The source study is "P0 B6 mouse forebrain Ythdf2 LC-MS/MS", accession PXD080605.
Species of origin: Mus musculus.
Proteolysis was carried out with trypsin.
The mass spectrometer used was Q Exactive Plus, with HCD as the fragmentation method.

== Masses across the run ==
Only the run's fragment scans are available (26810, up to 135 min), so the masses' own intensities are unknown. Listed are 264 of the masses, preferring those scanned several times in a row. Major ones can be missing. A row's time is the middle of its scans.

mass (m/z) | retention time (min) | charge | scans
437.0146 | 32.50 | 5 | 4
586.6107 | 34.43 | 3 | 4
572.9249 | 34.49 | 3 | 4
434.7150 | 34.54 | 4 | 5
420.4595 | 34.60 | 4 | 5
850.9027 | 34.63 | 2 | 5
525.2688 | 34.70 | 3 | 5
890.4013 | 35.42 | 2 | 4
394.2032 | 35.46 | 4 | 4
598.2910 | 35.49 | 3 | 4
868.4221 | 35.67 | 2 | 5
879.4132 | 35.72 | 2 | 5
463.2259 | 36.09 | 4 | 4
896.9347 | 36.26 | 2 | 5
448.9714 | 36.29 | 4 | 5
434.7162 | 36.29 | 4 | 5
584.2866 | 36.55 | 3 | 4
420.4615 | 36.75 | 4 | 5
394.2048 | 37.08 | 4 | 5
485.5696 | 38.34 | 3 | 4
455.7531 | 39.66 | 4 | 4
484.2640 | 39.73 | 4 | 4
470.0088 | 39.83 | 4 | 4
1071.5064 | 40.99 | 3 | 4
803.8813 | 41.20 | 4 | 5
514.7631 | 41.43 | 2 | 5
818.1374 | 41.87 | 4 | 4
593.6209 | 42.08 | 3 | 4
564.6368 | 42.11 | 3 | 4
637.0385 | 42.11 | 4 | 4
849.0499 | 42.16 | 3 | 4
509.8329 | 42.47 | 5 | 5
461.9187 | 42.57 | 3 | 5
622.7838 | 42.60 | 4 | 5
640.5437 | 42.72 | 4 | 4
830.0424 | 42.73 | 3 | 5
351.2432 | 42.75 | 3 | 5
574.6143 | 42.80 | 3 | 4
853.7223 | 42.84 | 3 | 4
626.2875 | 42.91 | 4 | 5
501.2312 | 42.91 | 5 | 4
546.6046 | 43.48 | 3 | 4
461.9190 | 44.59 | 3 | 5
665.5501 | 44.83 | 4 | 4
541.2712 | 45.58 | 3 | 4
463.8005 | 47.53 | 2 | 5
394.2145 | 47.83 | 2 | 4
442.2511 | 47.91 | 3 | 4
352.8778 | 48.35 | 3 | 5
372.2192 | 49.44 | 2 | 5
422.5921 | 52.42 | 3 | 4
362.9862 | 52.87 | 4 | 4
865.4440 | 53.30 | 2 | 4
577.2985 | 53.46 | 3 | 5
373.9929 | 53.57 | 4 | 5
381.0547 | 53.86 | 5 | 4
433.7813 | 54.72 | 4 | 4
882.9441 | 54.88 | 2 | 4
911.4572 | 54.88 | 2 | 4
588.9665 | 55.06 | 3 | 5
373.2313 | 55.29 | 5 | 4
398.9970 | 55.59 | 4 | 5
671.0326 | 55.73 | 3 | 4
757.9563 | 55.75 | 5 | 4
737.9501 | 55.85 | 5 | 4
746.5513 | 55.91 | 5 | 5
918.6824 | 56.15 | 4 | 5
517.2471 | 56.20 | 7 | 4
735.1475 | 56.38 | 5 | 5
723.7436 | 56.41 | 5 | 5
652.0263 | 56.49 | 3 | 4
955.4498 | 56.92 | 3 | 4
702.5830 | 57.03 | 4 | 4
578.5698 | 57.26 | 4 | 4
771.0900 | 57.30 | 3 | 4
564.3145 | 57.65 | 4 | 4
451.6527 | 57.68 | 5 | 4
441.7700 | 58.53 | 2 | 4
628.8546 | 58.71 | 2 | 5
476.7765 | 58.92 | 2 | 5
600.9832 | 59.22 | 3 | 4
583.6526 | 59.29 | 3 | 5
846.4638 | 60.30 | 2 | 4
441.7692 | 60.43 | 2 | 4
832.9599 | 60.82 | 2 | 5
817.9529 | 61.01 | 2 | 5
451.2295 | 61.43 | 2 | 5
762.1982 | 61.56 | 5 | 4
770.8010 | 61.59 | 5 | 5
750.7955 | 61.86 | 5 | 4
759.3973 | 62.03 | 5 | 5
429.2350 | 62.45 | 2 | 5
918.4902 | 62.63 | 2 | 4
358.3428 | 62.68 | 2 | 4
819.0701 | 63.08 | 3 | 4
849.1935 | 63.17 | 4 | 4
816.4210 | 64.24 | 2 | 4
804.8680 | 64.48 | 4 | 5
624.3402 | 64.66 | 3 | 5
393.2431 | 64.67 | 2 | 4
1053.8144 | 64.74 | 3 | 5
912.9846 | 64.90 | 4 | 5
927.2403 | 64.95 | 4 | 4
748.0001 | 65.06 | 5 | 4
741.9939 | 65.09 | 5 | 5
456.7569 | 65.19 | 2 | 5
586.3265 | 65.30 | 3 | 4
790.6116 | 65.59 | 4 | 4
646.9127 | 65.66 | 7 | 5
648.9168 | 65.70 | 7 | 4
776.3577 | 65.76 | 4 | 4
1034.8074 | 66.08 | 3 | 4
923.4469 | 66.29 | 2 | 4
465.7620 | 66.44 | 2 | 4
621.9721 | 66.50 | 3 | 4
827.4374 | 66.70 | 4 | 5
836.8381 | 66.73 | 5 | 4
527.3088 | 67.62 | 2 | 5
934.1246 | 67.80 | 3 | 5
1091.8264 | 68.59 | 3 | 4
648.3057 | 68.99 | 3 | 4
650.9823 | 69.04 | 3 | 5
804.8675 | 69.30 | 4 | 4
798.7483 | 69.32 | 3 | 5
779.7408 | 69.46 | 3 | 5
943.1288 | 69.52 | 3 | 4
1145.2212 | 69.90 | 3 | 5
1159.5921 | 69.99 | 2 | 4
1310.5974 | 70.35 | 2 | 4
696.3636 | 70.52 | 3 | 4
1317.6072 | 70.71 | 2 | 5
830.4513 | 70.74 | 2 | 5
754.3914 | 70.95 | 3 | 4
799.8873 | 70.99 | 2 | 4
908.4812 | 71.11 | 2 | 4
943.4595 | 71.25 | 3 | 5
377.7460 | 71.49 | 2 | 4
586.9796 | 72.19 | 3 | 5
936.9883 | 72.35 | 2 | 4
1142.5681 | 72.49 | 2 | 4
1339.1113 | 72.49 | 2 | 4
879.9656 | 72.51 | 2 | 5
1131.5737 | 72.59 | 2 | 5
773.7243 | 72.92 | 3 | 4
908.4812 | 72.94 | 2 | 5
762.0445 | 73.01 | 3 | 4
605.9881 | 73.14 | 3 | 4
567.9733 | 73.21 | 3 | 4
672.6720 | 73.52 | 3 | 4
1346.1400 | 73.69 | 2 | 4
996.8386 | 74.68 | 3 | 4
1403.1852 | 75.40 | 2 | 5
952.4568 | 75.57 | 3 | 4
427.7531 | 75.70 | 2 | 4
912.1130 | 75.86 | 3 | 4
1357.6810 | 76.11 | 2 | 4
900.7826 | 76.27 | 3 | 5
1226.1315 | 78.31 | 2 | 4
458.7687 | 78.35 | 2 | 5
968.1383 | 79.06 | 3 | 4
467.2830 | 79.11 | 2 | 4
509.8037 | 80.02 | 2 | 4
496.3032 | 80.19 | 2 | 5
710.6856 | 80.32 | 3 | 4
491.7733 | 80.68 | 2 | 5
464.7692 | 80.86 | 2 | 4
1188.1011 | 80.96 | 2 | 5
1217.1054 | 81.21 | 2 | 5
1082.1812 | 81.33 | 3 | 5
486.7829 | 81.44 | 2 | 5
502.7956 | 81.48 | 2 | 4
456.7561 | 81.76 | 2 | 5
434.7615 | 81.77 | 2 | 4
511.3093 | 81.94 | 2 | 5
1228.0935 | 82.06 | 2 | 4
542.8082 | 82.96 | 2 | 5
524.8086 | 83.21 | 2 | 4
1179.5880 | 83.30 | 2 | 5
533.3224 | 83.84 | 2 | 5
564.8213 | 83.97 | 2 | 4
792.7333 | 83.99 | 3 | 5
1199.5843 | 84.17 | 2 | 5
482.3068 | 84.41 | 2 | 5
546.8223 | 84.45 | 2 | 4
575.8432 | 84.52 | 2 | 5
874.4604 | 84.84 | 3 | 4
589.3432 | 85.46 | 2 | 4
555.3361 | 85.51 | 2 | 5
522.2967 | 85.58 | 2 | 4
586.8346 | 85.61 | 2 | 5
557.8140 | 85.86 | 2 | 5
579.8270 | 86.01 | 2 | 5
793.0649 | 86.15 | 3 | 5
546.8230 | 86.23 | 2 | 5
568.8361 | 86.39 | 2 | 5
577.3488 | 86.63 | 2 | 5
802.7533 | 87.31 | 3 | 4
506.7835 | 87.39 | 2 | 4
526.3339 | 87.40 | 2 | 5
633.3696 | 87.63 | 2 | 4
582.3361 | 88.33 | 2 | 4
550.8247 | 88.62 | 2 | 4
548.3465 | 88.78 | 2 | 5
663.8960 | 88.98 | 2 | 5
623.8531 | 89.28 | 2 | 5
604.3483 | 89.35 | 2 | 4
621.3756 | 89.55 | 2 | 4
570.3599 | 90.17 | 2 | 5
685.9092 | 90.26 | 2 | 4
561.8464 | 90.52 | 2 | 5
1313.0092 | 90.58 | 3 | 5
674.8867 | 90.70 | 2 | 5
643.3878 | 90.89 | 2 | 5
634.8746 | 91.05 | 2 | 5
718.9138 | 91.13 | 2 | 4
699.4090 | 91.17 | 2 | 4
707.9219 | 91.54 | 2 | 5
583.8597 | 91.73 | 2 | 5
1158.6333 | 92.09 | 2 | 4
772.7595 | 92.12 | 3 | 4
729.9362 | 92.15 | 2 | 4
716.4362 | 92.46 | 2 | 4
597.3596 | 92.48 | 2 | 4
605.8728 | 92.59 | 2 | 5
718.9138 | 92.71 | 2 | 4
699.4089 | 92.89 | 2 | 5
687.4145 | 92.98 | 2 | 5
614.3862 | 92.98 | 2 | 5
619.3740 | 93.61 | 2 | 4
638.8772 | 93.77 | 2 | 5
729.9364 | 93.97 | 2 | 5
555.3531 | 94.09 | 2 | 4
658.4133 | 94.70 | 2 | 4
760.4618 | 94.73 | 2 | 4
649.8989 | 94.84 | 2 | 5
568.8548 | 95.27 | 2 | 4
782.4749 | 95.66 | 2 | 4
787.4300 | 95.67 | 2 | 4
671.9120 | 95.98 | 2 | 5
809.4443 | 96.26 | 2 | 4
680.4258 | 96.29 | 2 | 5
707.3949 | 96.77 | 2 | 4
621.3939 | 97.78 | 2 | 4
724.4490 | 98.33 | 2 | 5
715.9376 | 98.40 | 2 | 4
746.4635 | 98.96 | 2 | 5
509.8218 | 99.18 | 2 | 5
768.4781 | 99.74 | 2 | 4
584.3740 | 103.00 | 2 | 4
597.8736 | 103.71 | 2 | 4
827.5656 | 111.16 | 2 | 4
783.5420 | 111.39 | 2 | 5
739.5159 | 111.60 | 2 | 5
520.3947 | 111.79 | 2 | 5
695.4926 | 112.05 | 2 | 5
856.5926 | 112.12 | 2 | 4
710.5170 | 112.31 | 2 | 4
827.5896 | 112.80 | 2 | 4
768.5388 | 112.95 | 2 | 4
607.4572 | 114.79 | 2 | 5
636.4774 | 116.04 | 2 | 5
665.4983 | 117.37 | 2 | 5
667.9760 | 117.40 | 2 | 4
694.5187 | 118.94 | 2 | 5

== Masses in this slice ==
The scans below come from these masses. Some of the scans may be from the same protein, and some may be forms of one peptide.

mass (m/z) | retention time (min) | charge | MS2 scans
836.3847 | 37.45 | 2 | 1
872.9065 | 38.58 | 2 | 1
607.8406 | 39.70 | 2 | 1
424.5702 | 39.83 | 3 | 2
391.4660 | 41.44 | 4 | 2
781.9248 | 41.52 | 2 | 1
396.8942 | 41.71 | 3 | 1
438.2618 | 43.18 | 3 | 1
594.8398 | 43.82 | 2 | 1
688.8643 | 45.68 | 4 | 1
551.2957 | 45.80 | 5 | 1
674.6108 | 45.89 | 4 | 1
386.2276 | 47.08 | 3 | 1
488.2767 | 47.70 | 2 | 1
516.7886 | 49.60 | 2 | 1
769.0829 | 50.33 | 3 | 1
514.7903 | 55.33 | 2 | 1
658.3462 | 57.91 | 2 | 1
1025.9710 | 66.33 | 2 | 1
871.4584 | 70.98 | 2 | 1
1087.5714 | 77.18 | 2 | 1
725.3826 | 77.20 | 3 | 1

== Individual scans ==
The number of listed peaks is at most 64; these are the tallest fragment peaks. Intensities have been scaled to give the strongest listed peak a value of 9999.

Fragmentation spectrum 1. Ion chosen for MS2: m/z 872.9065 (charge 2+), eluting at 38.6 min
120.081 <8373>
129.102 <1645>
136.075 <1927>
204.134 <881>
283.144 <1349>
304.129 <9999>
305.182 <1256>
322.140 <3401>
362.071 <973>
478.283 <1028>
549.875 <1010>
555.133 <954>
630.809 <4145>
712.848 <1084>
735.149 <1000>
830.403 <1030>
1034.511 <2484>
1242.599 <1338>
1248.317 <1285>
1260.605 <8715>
Ranked matches:
1. SSFYPEGDQETAKTGK (90%)
Peaks accounted for:
120.08 → imm(F)
129.10 → y1-H2O+
136.08 → imm(Y)
204.13 → y2+
304.13 → b3-H2O+
305.18 → y3+
322.14 → b3+
630.81 → y12++
1034.51 → y10+
1242.60 → y12-H2O+
1260.61 → y12+

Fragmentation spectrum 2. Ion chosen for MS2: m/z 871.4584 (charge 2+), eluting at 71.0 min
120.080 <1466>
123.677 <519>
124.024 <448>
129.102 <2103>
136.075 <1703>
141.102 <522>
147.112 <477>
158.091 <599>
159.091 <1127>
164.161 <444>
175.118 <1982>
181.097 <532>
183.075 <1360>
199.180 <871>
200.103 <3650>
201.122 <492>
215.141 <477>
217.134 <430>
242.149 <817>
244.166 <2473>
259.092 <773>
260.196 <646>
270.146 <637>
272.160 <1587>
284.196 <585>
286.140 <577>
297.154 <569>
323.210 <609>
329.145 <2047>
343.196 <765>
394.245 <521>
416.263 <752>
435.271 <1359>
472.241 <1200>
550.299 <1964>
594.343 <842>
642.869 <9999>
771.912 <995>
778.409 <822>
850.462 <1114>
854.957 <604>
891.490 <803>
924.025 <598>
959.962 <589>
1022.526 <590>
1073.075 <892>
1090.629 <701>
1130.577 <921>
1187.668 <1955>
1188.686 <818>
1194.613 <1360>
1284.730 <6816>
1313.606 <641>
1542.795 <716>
Ranked matches:
1. AQEEPPAKLLDDLFR (99%)
Peaks accounted for:
120.08 → imm(F)
158.09 → y1-NH3+
175.12 → y1+
183.08 → b2-NH3+
200.10 → b2+
259.09 → internal EE
329.15 → b3+
394.25 → internal PPAK
435.27 → y3+
550.30 → y4+
594.34 → y10++
642.87 → y11++
771.91 → y13++
778.41 → y6+
891.49 → y7+
1090.63 → y9+
1187.67 → y10+
1284.73 → y11+

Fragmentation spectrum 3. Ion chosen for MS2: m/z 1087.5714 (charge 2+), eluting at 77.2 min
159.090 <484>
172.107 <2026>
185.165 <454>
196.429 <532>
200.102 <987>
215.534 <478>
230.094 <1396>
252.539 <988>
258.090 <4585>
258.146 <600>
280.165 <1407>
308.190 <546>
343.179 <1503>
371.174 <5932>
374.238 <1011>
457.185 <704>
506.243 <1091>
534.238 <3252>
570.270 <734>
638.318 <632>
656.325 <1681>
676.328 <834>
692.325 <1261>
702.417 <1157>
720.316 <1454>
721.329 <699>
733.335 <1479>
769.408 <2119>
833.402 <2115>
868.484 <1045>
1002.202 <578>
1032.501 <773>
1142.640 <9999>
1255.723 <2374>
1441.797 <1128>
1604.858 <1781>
Ranked matches:
1. [Carbamidomethyl]-AAPC[Carbamidomethyl]IYWLPLTESQIVQK (40%)
Peaks accounted for:
159.09 → imm(W)
172.11 → a2+
200.10 → b2+
230.09 → internal PC[Carbamidomethyl]-CO
258.09 → internal PC[Carbamidomethyl]
258.15 → y2-NH3+
371.17 → internal PC[Carbamidomethyl]I
374.24 → y3+
457.19 → b4+
534.24 → internal PC[Carbamidomethyl]IY
570.27 → b5+
656.33 → internal PLTESQ
702.42 → y6+
720.32 → internal PC[Carbamidomethyl]IYW
733.34 → b6+
833.40 → internal PC[Carbamidomethyl]IYWL
1032.50 → b8+
1142.64 → y10+
1255.72 → y11+
1441.80 → y12+
1604.86 → y13+

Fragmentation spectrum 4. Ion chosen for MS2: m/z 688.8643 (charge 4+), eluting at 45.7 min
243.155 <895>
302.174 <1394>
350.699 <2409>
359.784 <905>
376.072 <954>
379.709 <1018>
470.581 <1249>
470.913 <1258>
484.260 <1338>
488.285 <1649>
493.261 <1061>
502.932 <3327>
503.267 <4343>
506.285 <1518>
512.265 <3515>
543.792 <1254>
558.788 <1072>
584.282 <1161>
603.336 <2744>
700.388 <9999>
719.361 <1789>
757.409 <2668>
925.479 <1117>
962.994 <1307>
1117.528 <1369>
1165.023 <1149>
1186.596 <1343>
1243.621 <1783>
Ranked matches:
1. [Carbamidomethyl]-AEEQGAPRPLHPPPPPPVQPPPHPR (15%)
2. AEEQGAPRPLH[Carbamidomethyl]PPPPPPVQPPPHPR (5%)
3. AE[Carbamidomethyl]EQGAPRPLHPPPPPPVQPPPHPR (5%)
4. AEE[Carbamidomethyl]QGAPRPLHPPPPPPVQPPPHPR (5%)
Positional isomers that this scan does not fully resolve.
Peaks accounted for, taking the likeliest candidate:
302.17 → y5++
350.70 → y6++
488.29 → internal PPPPV
506.29 → y4+
512.27 → b14+++
603.34 → y5+
700.39 → y6+
719.36 → b13++
1243.62 → b11+

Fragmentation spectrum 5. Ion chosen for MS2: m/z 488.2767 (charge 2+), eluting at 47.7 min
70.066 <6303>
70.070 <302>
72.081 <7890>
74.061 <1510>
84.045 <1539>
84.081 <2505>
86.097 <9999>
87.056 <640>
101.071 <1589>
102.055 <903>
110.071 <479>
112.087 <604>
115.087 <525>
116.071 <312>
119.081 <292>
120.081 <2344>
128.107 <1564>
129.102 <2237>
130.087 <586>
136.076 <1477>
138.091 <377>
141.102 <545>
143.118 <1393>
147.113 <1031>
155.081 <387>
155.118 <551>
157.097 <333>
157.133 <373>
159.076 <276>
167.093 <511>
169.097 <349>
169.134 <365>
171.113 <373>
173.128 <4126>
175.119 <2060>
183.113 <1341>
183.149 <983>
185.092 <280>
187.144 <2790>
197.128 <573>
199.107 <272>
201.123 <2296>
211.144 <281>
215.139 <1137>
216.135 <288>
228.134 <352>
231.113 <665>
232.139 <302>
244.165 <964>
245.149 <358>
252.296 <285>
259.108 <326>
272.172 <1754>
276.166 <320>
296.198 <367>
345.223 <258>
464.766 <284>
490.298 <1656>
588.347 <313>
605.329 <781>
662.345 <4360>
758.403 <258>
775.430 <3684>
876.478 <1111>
Ranked matches:
1. VTLGDTLTR (99%)
Peaks accounted for:
72.08 → imm(V)
74.06 → imm(T)
86.10 → imm(L/I)
112.09 → imm(R-NH3)
143.12 → internal LG-CO
171.11 → internal LG
173.13 → a2+
175.12 → y1+
183.11 → b2-H2O+
187.14 → internal TL-CO
197.13 → internal TL-H2O
201.12 → b2+
215.14 → internal TL
276.17 → y2+
296.20 → b3-H2O+
490.30 → y4+
605.33 → y5+
662.35 → y6+
758.40 → y7-NH3+
775.43 → y7+
876.48 → y8+

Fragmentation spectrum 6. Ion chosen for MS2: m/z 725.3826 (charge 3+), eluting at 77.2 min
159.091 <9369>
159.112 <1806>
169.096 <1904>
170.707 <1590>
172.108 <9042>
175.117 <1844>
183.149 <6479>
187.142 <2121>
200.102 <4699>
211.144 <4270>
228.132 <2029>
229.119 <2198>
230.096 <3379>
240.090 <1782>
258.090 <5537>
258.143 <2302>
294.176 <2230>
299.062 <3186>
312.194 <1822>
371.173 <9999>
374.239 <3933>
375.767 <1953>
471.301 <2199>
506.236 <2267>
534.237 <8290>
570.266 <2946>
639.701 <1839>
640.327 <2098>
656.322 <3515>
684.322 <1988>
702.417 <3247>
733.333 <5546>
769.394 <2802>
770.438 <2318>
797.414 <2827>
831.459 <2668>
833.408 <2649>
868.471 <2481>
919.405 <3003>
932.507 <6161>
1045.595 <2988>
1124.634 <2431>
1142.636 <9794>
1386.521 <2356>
Ranked matches:
1. [Carbamidomethyl]-AAPC[Carbamidomethyl]IYWLPLTESQIVQK (70%)
Peaks accounted for:
159.09 → imm(W)
169.10 → internal AP
172.11 → a2+
183.15 → internal LP-CO
200.10 → b2+
211.14 → internal LP
228.13 → internal VQ
230.10 → internal PC[Carbamidomethyl]-CO
258.09 → internal PC[Carbamidomethyl]
258.14 → y2-NH3+
371.17 → internal PC[Carbamidomethyl]I
374.24 → y3+
534.24 → internal PC[Carbamidomethyl]IY
570.27 → b5+
656.32 → internal PLTESQ
702.42 → y6+
733.33 → b6+
831.46 → y7+
919.41 → b7+
932.51 → y8+
1045.60 → y9+
1124.63 → y10-H2O+
1142.64 → y10+

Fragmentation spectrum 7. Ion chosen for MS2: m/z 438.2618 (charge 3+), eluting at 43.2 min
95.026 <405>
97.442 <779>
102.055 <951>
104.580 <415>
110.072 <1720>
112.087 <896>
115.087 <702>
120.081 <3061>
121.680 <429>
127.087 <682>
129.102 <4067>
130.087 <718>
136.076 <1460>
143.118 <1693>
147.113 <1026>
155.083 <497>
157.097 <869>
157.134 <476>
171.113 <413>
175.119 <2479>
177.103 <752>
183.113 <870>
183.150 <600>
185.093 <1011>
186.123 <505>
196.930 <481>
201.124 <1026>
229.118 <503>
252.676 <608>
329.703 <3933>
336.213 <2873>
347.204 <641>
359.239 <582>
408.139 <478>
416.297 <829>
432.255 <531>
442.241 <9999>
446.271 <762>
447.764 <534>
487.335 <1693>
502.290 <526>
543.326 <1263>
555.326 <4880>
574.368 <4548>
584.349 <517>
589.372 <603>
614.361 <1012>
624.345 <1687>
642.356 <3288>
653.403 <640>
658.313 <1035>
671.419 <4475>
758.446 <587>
Ranked matches:
1. [Carbamidomethyl]-RIDISPSALRK (50%)
2. RID[Carbamidomethyl]ISPSALRK (20%)
Positional isomers that this scan does not fully resolve.
Peaks accounted for, taking the likeliest candidate:
112.09 → imm(R-NH3)
129.10 → y1-H2O+
130.09 → y1-NH3+
147.11 → y1+
157.10 → internal SP-CO
183.11 → internal IS-H2O
185.09 → internal SP
201.12 → internal IS
229.12 → internal ID
336.21 → y6++
416.30 → y3+
432.26 → prec-H2O+++
442.24 → b3+
487.34 → y4+
555.33 → b4+
574.37 → y5+
614.36 → a5+
624.35 → b5-H2O+
642.36 → b5+
653.40 → y6-H2O+
671.42 → y6+
758.45 → y7+

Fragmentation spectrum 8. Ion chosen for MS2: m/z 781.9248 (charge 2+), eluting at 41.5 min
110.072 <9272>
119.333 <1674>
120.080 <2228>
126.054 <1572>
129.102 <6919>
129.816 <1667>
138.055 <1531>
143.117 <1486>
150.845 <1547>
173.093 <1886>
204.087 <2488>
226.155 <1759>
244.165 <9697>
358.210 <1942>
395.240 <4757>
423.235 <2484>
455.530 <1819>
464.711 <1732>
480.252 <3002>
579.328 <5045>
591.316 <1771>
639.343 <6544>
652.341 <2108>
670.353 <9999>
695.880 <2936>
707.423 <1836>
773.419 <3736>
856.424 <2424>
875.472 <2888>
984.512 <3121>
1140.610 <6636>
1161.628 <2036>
Ranked matches:
1. TALHGVKWPQSNPK (99%)
Peaks accounted for:
110.07 → imm(H)
129.10 → y1-H2O+
173.09 → b2+
226.16 → y2-H2O+
244.17 → y2+
358.21 → y3+
395.24 → a4+
423.24 → b4+
480.25 → b5+
579.33 → b6+
639.34 → y11++
652.34 → y6-H2O+
670.35 → y6+
695.88 → y12++
707.42 → b7+
773.42 → prec-NH3++
856.42 → y7+
875.47 → b8-H2O+
984.51 → y8+
1140.61 → y10+

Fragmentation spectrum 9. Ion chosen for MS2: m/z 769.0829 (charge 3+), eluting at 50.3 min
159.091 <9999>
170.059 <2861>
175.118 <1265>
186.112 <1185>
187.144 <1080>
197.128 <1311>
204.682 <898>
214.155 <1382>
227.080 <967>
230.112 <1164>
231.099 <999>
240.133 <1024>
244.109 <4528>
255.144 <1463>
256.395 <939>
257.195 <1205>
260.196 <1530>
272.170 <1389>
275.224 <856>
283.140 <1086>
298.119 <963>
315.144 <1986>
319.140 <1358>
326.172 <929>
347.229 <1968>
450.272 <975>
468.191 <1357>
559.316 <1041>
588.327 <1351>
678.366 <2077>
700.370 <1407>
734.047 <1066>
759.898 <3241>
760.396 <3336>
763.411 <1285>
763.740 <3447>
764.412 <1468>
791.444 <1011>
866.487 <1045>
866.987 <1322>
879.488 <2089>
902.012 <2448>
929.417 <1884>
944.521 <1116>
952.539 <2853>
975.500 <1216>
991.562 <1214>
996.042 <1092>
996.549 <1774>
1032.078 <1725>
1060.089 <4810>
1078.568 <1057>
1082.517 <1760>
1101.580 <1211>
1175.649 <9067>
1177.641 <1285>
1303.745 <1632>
Ranked matches:
1. WGASTAATQKKPSISITTESLK (99%)
Peaks accounted for:
159.09 → imm(W)
230.11 → internal TQ
231.10 → internal TE
244.11 → b2+
257.20 → internal KK
260.20 → y2+
315.14 → b3+
347.23 → y3+
588.33 → y11++
678.37 → y6+
763.41 → prec-NH3+++
763.74 → prec-NH3+++ isotope
791.44 → y7+
866.49 → y16++
866.99 → y16++ isotope
902.01 → y17++
952.54 → y18++
991.56 → y9+
996.04 → y19++
996.55 → y19++ isotope
1060.09 → y21++
1175.65 → y11+
1303.75 → y12+

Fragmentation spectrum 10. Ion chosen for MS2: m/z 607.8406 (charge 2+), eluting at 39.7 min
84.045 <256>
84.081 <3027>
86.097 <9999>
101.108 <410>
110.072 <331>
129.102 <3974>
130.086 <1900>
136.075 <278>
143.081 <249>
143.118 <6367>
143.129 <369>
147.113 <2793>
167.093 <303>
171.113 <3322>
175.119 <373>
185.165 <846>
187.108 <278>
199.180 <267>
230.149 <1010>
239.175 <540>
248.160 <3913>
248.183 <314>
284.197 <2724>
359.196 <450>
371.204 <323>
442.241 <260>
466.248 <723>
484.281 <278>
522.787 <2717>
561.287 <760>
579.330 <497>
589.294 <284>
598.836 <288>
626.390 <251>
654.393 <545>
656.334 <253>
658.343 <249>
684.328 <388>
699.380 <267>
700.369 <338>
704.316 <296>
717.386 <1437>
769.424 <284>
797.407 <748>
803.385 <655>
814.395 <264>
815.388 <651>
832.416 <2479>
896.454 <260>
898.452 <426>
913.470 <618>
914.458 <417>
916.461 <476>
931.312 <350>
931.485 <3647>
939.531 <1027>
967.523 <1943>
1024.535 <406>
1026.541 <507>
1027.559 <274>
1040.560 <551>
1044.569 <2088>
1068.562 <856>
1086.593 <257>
Ranked matches:
1. GLLVDRPSETK (99%)
Peaks accounted for:
84.05 → imm(E-H2O)
84.08 → imm(K-NH3)
86.10 → imm(L/I)
101.11 → imm(K)
129.10 → y1-H2O+
130.09 → y1-NH3+
143.12 → a2+
147.11 → y1+
171.11 → b2+
230.15 → y2-H2O+
248.16 → y2+
284.20 → b3+
359.20 → y6++
371.20 → internal VDR
466.25 → y8++
522.79 → y9++
561.29 → y5+
579.33 → y10++
598.84 → prec-H2O++
654.39 → b6+
699.38 → y6-H2O+
700.37 → y6-NH3+
717.39 → y6+
815.39 → y7-NH3+
832.42 → y7+
913.47 → y8-H2O+
914.46 → y8-NH3+
931.49 → y8+
939.53 → a9+
967.52 → b9+
1044.57 → y9+
1068.56 → b10+

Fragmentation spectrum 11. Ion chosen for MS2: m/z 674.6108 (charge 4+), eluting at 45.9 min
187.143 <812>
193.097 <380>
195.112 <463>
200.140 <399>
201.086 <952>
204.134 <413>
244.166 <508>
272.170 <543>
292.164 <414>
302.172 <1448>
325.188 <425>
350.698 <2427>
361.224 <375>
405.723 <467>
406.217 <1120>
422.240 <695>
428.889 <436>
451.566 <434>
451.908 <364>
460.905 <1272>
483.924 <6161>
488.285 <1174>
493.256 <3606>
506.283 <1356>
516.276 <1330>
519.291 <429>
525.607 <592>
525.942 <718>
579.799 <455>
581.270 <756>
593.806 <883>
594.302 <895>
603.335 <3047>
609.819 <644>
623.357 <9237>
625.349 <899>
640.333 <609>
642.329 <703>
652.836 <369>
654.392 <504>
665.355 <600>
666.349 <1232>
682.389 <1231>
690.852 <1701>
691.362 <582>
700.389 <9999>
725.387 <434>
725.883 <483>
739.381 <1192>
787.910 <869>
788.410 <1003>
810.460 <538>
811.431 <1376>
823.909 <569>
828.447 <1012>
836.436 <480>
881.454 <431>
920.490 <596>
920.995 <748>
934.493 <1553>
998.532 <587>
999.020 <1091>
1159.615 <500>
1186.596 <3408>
Ranked matches:
1. AEEQGAPRPLHPPPPPPVQPPPHPR (99%)
Peaks accounted for:
195.11 → internal PP
201.09 → b2+
272.17 → y2+
292.16 → internal PPP
302.17 → y5++
325.19 → internal PVQ
350.70 → y6++
406.22 → y7-NH3++
422.24 → internal PPVQ
460.91 → b13+++
488.29 → internal PPPPV
493.26 → b14+++
506.28 → y4+
519.29 → internal PPPVQ
525.61 → b15+++
525.94 → b15+++ isotope
593.81 → b11++
594.30 → b11++ isotope
603.34 → y5+
642.33 → b12++
690.85 → b13++
700.39 → y6+
739.38 → b14++
787.91 → b15++
788.41 → b15++ isotope
828.45 → y7+
836.44 → b16++
934.49 → b18++
998.53 → b19++
1186.60 → b11+

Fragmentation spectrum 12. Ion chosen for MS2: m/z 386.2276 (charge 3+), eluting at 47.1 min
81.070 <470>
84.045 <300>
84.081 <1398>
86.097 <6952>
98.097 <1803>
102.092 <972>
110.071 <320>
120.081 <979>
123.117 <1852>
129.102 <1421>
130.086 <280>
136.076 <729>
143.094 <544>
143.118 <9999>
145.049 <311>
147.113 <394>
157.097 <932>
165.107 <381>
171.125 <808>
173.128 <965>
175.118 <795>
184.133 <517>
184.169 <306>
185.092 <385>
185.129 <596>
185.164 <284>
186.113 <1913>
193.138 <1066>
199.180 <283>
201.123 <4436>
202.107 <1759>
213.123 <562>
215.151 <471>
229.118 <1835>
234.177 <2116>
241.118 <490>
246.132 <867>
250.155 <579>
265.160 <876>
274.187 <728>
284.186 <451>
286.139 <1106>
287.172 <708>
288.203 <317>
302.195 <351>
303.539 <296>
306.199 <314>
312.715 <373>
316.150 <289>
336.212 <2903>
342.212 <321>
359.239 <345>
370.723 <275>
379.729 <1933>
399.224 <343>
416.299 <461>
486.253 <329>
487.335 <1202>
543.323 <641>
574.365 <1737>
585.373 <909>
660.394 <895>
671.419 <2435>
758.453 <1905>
Ranked matches:
1. [Carbamidomethyl]-IDISPSALRK (55%)
2. ID[Carbamidomethyl]ISPSALRK (15%)
Positional isomers that this scan does not fully resolve.
Peaks accounted for, taking the likeliest candidate:
84.08 → imm(K-NH3)
86.10 → imm(L/I)
129.10 → y1-H2O+
130.09 → y1-NH3+
143.12 → a1+
147.11 → y1+
157.10 → internal SP-CO
173.13 → internal IS-CO
185.09 → internal SP
185.13 → internal AL
201.12 → internal IS
229.12 → internal DI
286.14 → b2+
316.15 → internal DIS
336.21 → y6++
370.72 → y7-H2O++
379.73 → y7++
399.22 → b3+
416.30 → y3+
486.25 → b4+
487.34 → y4+
574.37 → y5+
671.42 → y6+
758.45 → y7+

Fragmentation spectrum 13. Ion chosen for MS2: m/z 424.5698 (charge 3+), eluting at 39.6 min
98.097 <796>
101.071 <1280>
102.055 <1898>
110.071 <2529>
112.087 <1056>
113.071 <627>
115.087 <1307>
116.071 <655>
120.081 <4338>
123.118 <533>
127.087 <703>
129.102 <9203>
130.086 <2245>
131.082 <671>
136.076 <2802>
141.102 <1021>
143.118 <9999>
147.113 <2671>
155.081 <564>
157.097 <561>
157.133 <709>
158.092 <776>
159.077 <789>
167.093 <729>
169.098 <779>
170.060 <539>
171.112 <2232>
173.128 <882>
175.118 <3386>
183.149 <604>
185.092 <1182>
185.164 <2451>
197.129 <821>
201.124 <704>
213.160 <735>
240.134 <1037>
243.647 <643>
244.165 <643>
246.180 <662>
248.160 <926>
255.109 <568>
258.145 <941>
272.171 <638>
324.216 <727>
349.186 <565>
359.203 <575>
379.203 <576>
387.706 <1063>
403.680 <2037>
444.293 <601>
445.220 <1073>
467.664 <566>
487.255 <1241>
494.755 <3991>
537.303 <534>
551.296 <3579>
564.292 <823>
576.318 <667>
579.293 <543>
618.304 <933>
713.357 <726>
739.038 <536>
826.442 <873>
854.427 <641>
Against scan 10, this peptide measures about 57.02 Da heavier. Shared peaks include scan 10's b2+, y1+ and y2+. Moved by the same mass, divided by the ion's charge: that scan's y5+ to 618.30, y6++ to 387.71, y8++ to 494.76, y9++ to 551.30.
Ranked matches:
1. GLLVDRPSE[Carbamidomethyl]TK (70%)
Peaks accounted for:
112.09 → imm(R-NH3)
116.07 → y2-NH3++
129.10 → y1-H2O+
130.09 → y1-NH3+
143.12 → a2+
147.11 → y1+
171.11 → b2+
248.16 → y2+
387.71 → y6++
445.22 → y7++
494.76 → y8++
551.30 → y9++
618.30 → y5+

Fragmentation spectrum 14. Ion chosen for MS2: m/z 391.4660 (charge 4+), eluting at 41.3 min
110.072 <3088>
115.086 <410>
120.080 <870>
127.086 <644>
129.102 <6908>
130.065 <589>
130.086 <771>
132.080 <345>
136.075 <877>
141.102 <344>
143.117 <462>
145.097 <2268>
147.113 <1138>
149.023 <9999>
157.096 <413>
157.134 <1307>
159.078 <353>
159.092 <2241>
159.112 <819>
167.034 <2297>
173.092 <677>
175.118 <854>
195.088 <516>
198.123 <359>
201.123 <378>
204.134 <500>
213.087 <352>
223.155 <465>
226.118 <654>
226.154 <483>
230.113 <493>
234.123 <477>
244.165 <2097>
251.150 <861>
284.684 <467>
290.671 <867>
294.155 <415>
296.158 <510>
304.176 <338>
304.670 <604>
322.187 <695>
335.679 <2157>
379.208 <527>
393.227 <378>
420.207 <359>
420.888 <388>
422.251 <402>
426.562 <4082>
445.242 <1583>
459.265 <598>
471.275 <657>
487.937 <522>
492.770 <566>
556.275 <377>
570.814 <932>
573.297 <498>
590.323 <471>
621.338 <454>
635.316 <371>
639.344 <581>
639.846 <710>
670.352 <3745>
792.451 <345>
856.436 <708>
The same neutral mass as scan 8, at another charge and at about the same time. Shared peaks include scan 8's b2+, y2+, y6+, y7+ and y11++.
Ranked matches:
1. TALHGVKWPQSNPK (99%)
Peaks accounted for:
110.07 → imm(H)
129.10 → y1-H2O+
130.09 → y1-NH3+
145.10 → a2+
147.11 → y1+
157.10 → internal GV
159.09 → imm(W)
173.09 → b2+
195.09 → internal HG
198.12 → internal PQ-CO
223.16 → internal LH-CO
226.12 → internal PQ
226.15 → y2-H2O+
244.17 → y2+
251.15 → internal LH
294.16 → internal HGV
322.19 → internal ALH
335.68 → y6++
379.21 → internal ALHG
420.21 → y7-NH3++
422.25 → internal HGVK
426.56 → y11+++
445.24 → y4+
471.28 → internal GVKW
487.94 → y13+++
492.77 → y8++
556.28 → y5-NH3+
570.81 → y10++
573.30 → y5+
639.34 → y11++
639.85 → y11++ isotope
670.35 → y6+
856.44 → y7+

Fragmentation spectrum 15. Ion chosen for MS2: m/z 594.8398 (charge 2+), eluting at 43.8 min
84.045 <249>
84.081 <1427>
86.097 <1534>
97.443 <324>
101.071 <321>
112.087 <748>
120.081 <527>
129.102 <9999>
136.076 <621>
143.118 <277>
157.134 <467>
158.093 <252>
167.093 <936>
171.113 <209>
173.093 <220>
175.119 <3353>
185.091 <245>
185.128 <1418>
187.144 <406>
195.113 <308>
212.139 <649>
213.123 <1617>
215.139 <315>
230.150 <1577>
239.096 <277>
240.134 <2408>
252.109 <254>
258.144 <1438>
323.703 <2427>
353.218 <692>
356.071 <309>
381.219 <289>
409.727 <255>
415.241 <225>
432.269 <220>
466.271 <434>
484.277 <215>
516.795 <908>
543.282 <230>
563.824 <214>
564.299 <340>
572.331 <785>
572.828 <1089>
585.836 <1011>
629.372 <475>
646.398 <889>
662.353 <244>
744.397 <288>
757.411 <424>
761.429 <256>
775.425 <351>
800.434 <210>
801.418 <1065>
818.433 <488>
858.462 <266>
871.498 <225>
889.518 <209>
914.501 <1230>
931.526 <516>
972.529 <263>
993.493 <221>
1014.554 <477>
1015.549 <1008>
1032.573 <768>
Ranked matches:
1. [Carbamidomethyl]-VTLGDTLTRR (85%)
Peaks accounted for:
86.10 → imm(L/I)
112.09 → imm(R-NH3)
129.10 → a1+
143.12 → internal LG-CO
158.09 → y1-NH3+
171.11 → internal LG
175.12 → y1+
187.14 → internal TL-CO
215.14 → internal TL
230.15 → a2+
240.13 → b2-H2O+
258.14 → b2+
323.70 → y5++
353.22 → b3-H2O+
381.22 → y6++
409.73 → y7++
415.24 → y3-NH3+
432.27 → y3+
466.27 → y8++
516.80 → y9++
543.28 → b5+
585.84 → prec-H2O++
629.37 → y5-NH3+
646.40 → y5+
744.40 → y6-NH3+
757.41 → b7+
761.43 → y6+
800.43 → y7-H2O+
801.42 → y7-NH3+
818.43 → y7+
858.46 → b8+
914.50 → y8-NH3+
931.53 → y8+
1014.55 → b9+
1015.55 → y9-NH3+
1032.57 → y9+

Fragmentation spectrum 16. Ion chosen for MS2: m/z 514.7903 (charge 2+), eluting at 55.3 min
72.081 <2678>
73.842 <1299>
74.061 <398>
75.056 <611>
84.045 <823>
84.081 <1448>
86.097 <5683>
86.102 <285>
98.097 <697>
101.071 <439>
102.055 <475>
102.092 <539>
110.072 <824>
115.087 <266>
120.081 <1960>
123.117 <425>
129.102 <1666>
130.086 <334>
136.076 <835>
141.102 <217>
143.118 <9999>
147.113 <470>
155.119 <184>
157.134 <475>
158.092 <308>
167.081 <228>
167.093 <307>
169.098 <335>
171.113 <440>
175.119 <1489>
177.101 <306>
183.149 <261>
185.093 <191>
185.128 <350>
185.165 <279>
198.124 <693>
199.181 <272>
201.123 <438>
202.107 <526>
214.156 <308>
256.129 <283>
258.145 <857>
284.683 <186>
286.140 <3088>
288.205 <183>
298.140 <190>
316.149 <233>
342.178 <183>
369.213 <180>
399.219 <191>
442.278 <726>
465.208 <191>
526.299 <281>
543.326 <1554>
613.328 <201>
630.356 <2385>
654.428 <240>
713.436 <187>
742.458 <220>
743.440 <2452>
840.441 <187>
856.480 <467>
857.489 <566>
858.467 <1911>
Ranked matches:
1. [Carbamidomethyl]-IDISPSALR (85%)
Peaks accounted for:
86.10 → imm(L/I)
143.12 → a1+
157.13 → internal AL-CO
158.09 → y1-NH3+
167.08 → internal SP-H2O
171.11 → b1+
175.12 → y1+
185.09 → internal SP
185.13 → internal AL
201.12 → internal IS
256.13 → internal PSA
258.15 → a2+
286.14 → b2+
288.21 → y2+
298.14 → internal DIS-H2O
316.15 → internal DIS
369.21 → internal PSAL
399.22 → b3+
526.30 → y5-NH3+
543.33 → y5+
613.33 → y6-NH3+
630.36 → y6+
743.44 → y7+
858.47 → y8+

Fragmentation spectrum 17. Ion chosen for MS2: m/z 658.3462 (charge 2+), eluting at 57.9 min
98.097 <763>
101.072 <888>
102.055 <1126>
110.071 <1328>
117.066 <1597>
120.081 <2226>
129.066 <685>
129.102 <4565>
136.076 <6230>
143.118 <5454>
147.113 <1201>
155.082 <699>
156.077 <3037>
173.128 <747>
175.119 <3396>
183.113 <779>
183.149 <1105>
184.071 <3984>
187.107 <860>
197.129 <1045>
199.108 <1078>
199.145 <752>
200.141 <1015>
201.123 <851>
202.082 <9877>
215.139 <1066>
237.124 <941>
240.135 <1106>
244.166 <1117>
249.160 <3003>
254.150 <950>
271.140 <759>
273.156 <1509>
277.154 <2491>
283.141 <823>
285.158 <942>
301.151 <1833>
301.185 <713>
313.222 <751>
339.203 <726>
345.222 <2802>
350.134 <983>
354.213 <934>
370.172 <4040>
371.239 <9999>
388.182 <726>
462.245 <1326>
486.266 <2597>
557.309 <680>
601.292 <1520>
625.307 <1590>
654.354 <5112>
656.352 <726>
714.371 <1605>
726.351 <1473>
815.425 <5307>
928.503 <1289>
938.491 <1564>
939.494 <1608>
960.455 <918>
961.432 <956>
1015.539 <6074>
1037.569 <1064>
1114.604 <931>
Ranked matches:
1. [Carbamidomethyl]-SGVSITIDDPVR (70%)
Peaks accounted for:
117.07 → a1+
173.13 → internal SI-CO
175.12 → y1+
183.11 → internal SI-H2O
184.07 → b2-H2O+
187.11 → internal VS
197.13 → internal PV
201.12 → internal SI
202.08 → b2+
215.14 → internal IT
273.16 → a3+
283.14 → b3-H2O+
301.15 → b3+
354.21 → y3-NH3+
370.17 → b4-H2O+
371.24 → y3+
388.18 → b4+
486.27 → y4+
601.29 → y5+
714.37 → y6+
815.43 → y7+
928.50 → y8+
1015.54 → y9+
1114.60 → y10+

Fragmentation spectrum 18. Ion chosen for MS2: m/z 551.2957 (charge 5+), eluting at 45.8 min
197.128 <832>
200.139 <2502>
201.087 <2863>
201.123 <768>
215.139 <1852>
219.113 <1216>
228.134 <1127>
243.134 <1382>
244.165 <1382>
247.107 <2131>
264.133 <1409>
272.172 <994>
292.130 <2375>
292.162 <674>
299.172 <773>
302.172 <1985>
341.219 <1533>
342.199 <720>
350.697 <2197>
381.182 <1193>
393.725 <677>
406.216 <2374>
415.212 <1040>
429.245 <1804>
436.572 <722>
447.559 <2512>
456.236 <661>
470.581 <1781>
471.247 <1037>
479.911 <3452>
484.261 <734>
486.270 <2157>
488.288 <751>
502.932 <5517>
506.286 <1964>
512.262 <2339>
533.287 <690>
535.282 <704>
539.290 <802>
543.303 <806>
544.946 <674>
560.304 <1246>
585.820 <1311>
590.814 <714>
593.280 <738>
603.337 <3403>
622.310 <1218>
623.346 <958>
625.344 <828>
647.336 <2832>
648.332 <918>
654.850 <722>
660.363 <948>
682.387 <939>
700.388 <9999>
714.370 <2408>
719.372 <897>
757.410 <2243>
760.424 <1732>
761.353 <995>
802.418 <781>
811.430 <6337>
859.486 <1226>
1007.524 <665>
Ranked matches:
1. AEEQGAPRPLH[Carbamidomethyl]PPPPPPVQPPPHPR (20%)
2. AEE[Carbamidomethyl]QGAPRPLHPPPPPPVQPPPHPR (15%)
Positional isomers that this scan does not fully resolve.
Peaks accounted for, taking the likeliest candidate:
197.13 → internal PV
200.14 → internal VQ-CO
201.09 → b2+
228.13 → internal VQ
272.17 → y2+
302.17 → y5++
342.20 → y9+++
350.70 → y6++
406.22 → y7-NH3++
415.21 → b11+++
447.56 → b12+++
479.91 → b13+++
486.27 → internal PPPPP
488.29 → internal PPPPV
506.29 → y4+
512.26 → b14+++
603.34 → y5+
622.31 → b11++
700.39 → y6+
719.37 → b13++
811.43 → y7-NH3+

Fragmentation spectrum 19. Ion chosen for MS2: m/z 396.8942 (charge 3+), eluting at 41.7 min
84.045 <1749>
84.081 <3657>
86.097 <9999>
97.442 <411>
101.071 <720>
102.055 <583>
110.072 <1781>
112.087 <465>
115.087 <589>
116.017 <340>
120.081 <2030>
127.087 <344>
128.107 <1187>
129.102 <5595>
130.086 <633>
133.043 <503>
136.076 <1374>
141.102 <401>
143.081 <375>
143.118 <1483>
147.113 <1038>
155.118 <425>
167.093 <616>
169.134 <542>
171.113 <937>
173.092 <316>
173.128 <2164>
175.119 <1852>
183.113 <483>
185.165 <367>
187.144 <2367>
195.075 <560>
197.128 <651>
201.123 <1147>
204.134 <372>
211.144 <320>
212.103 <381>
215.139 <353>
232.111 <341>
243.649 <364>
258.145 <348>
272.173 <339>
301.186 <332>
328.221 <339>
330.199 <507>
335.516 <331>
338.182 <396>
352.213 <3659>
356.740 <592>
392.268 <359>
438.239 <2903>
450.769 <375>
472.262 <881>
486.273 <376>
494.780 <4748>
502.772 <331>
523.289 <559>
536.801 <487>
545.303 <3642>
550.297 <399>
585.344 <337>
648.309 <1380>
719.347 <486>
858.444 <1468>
Ranked matches: none found

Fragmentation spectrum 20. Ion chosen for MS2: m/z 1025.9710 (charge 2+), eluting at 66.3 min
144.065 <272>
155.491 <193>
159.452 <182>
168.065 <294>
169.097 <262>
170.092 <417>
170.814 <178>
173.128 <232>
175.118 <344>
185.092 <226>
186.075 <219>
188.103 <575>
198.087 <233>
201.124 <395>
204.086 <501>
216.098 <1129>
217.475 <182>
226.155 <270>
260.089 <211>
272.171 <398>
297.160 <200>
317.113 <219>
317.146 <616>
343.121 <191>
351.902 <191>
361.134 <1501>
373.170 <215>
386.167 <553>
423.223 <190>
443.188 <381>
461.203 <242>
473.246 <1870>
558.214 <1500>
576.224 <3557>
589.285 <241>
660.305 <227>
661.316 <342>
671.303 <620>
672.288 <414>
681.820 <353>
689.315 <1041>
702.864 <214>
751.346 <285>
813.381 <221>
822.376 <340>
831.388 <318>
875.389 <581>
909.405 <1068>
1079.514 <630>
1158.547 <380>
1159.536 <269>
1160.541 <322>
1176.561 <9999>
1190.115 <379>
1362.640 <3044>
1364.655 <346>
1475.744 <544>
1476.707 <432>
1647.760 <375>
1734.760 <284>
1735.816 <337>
Ranked matches:
1. [Carbamidomethyl]-SATSGDIWPGLSAYDNSPR (70%)
Peaks accounted for:
173.13 → internal LS-CO
175.12 → y1+
185.09 → internal SP
188.10 → a2+
198.09 → b2-H2O+
201.12 → internal LS
216.10 → b2+
260.09 → internal SGD
272.17 → y2+
317.15 → b3+
361.13 → internal TSGD
373.17 → internal SGDI
386.17 → b4-H2O+
443.19 → b5-H2O+
461.20 → b5+
473.25 → y4+
558.21 → b6-H2O+
576.22 → b6+
661.32 → a7+
671.30 → b7-H2O+
681.82 → y12++
689.32 → b7+
751.35 → y6+
822.38 → y7+
875.39 → b8+
909.41 → y8+
1079.51 → y10+
1158.55 → y11-H2O+
1159.54 → y11-NH3+
1160.54 → y11-NH3+ isotope
1176.56 → y11+
1362.64 → y12+
1475.74 → y13+
1647.76 → y15+

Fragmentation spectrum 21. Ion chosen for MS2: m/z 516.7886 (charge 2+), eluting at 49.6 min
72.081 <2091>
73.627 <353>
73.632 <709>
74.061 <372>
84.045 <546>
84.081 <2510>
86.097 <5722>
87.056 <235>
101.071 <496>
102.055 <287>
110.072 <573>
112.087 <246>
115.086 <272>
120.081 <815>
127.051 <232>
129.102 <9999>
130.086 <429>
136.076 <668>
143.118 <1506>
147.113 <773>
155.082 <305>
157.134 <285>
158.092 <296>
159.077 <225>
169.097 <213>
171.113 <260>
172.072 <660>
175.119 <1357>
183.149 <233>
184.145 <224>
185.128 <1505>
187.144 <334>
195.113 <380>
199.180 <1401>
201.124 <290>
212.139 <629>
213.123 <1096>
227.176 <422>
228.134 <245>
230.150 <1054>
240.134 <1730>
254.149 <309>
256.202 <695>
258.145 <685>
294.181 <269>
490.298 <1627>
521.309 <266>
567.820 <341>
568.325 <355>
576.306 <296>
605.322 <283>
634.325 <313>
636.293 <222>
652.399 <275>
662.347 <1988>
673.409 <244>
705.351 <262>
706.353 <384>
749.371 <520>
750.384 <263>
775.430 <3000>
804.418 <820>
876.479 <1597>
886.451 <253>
Compared with scan 5, the neutral mass is about 57.02 Da heavier. Recurring here: that scan's y1+, y4+, y5+, y6+, y7+ and y8+. Shifted by that mass: that scan's b2+ to 258.15.
Ranked matches:
1. [Carbamidomethyl]-VTLGDTLTR (90%)
Peaks accounted for:
72.08 → imm(V)
74.06 → imm(T)
86.10 → imm(L/I)
112.09 → imm(R-NH3)
129.10 → a1+
143.12 → internal LG-CO
158.09 → y1-NH3+
171.11 → internal LG
175.12 → y1+
230.15 → a2+
240.13 → b2-H2O+
258.15 → b2+
490.30 → y4+
605.32 → y5+
662.35 → y6+
775.43 → y7+
876.48 → y8+

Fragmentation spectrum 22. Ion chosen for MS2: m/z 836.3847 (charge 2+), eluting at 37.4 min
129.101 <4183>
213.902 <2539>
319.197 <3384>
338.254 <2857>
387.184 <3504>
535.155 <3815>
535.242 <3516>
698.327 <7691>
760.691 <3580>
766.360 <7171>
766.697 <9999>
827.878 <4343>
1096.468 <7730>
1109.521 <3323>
Ranked matches:
1. GRSSFYPEGDQETAK (60%)
Peaks accounted for:
129.10 → y1-H2O+
319.20 → y3+
698.33 → b6+
827.88 → prec-NH3++
1096.47 → b10+

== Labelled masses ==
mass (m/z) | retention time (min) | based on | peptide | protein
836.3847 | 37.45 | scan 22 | GRSSFYPEGDQETAK (uncertain) | Bclaf1, if the peptide is right
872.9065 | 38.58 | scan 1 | SSFYPEGDQETAKTGK | Bclaf1
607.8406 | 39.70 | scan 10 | GLLVDRPSETK | Acin1
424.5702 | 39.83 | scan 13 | GLLVDRPSE[Carbamidomethyl]TK (uncertain) | Acin1, if the peptide is right
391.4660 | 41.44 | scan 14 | TALHGVKWPQSNPK | Acin1
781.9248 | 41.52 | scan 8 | TALHGVKWPQSNPK | Acin1
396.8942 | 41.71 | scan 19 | unassigned | -
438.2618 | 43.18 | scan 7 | [Carbamidomethyl]-RIDISPSALRK (uncertain) | Bclaf1, if the peptide is right
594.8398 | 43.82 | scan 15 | [Carbamidomethyl]-VTLGDTLTRR | Acin1
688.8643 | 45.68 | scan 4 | [Carbamidomethyl]-AEEQGAPRPLHPPPPPPVQPPPHPR (only a guess) | Acin1, if the peptide is right
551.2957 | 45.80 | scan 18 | AEEQGAPRPLH[Carbamidomethyl]PPPPPPVQPPPHPR (only a guess) | Acin1, if the peptide is right
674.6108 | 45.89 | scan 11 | AEEQGAPRPLHPPPPPPVQPPPHPR | Acin1
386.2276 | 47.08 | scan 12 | [Carbamidomethyl]-IDISPSALRK (uncertain) | Bclaf1, if the peptide is right
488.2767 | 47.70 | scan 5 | VTLGDTLTR | Acin1
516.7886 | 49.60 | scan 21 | [Carbamidomethyl]-VTLGDTLTR | Acin1
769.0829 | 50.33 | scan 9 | WGASTAATQKKPSISITTESLK | Acin1
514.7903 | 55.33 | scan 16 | [Carbamidomethyl]-IDISPSALR | Bclaf1
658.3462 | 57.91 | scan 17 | [Carbamidomethyl]-SGVSITIDDPVR (uncertain) | Acin1, if the peptide is right
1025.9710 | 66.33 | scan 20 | [Carbamidomethyl]-SATSGDIWPGLSAYDNSPR (uncertain) | Bclaf1, if the peptide is right
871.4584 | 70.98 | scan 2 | AQEEPPAKLLDDLFR | Acin1
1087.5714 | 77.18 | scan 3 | [Carbamidomethyl]-AAPC[Carbamidomethyl]IYWLPLTESQIVQK (only a guess) | Acin1, if the peptide is right
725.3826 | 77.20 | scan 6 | [Carbamidomethyl]-AAPC[Carbamidomethyl]IYWLPLTESQIVQK (uncertain) | Acin1, if the peptide is right

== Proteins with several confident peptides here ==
- Scans 1 and 16: 2 peptides of Bcl-2-associated transcription factor 1 (Bclaf1, Q8K019). These scans cover residues 318-333 and 653-661 of its 919 residues. Scans 7, 12, 20 and 22 may belong here too.
- Scans 2, 5, 8, 9, 10, 11, 14, 15 and 21: 7 peptides of Apoptotic chromatin condensation inducer in the nucleus (Acin1, Q9JIX8). These scans cover residues 851-872, 970-979, 1066-1079, 1096-1131 and 1201-1215 of its 1338 residues. Scans 3, 4, 6, 13, 17 and 18 may belong here too.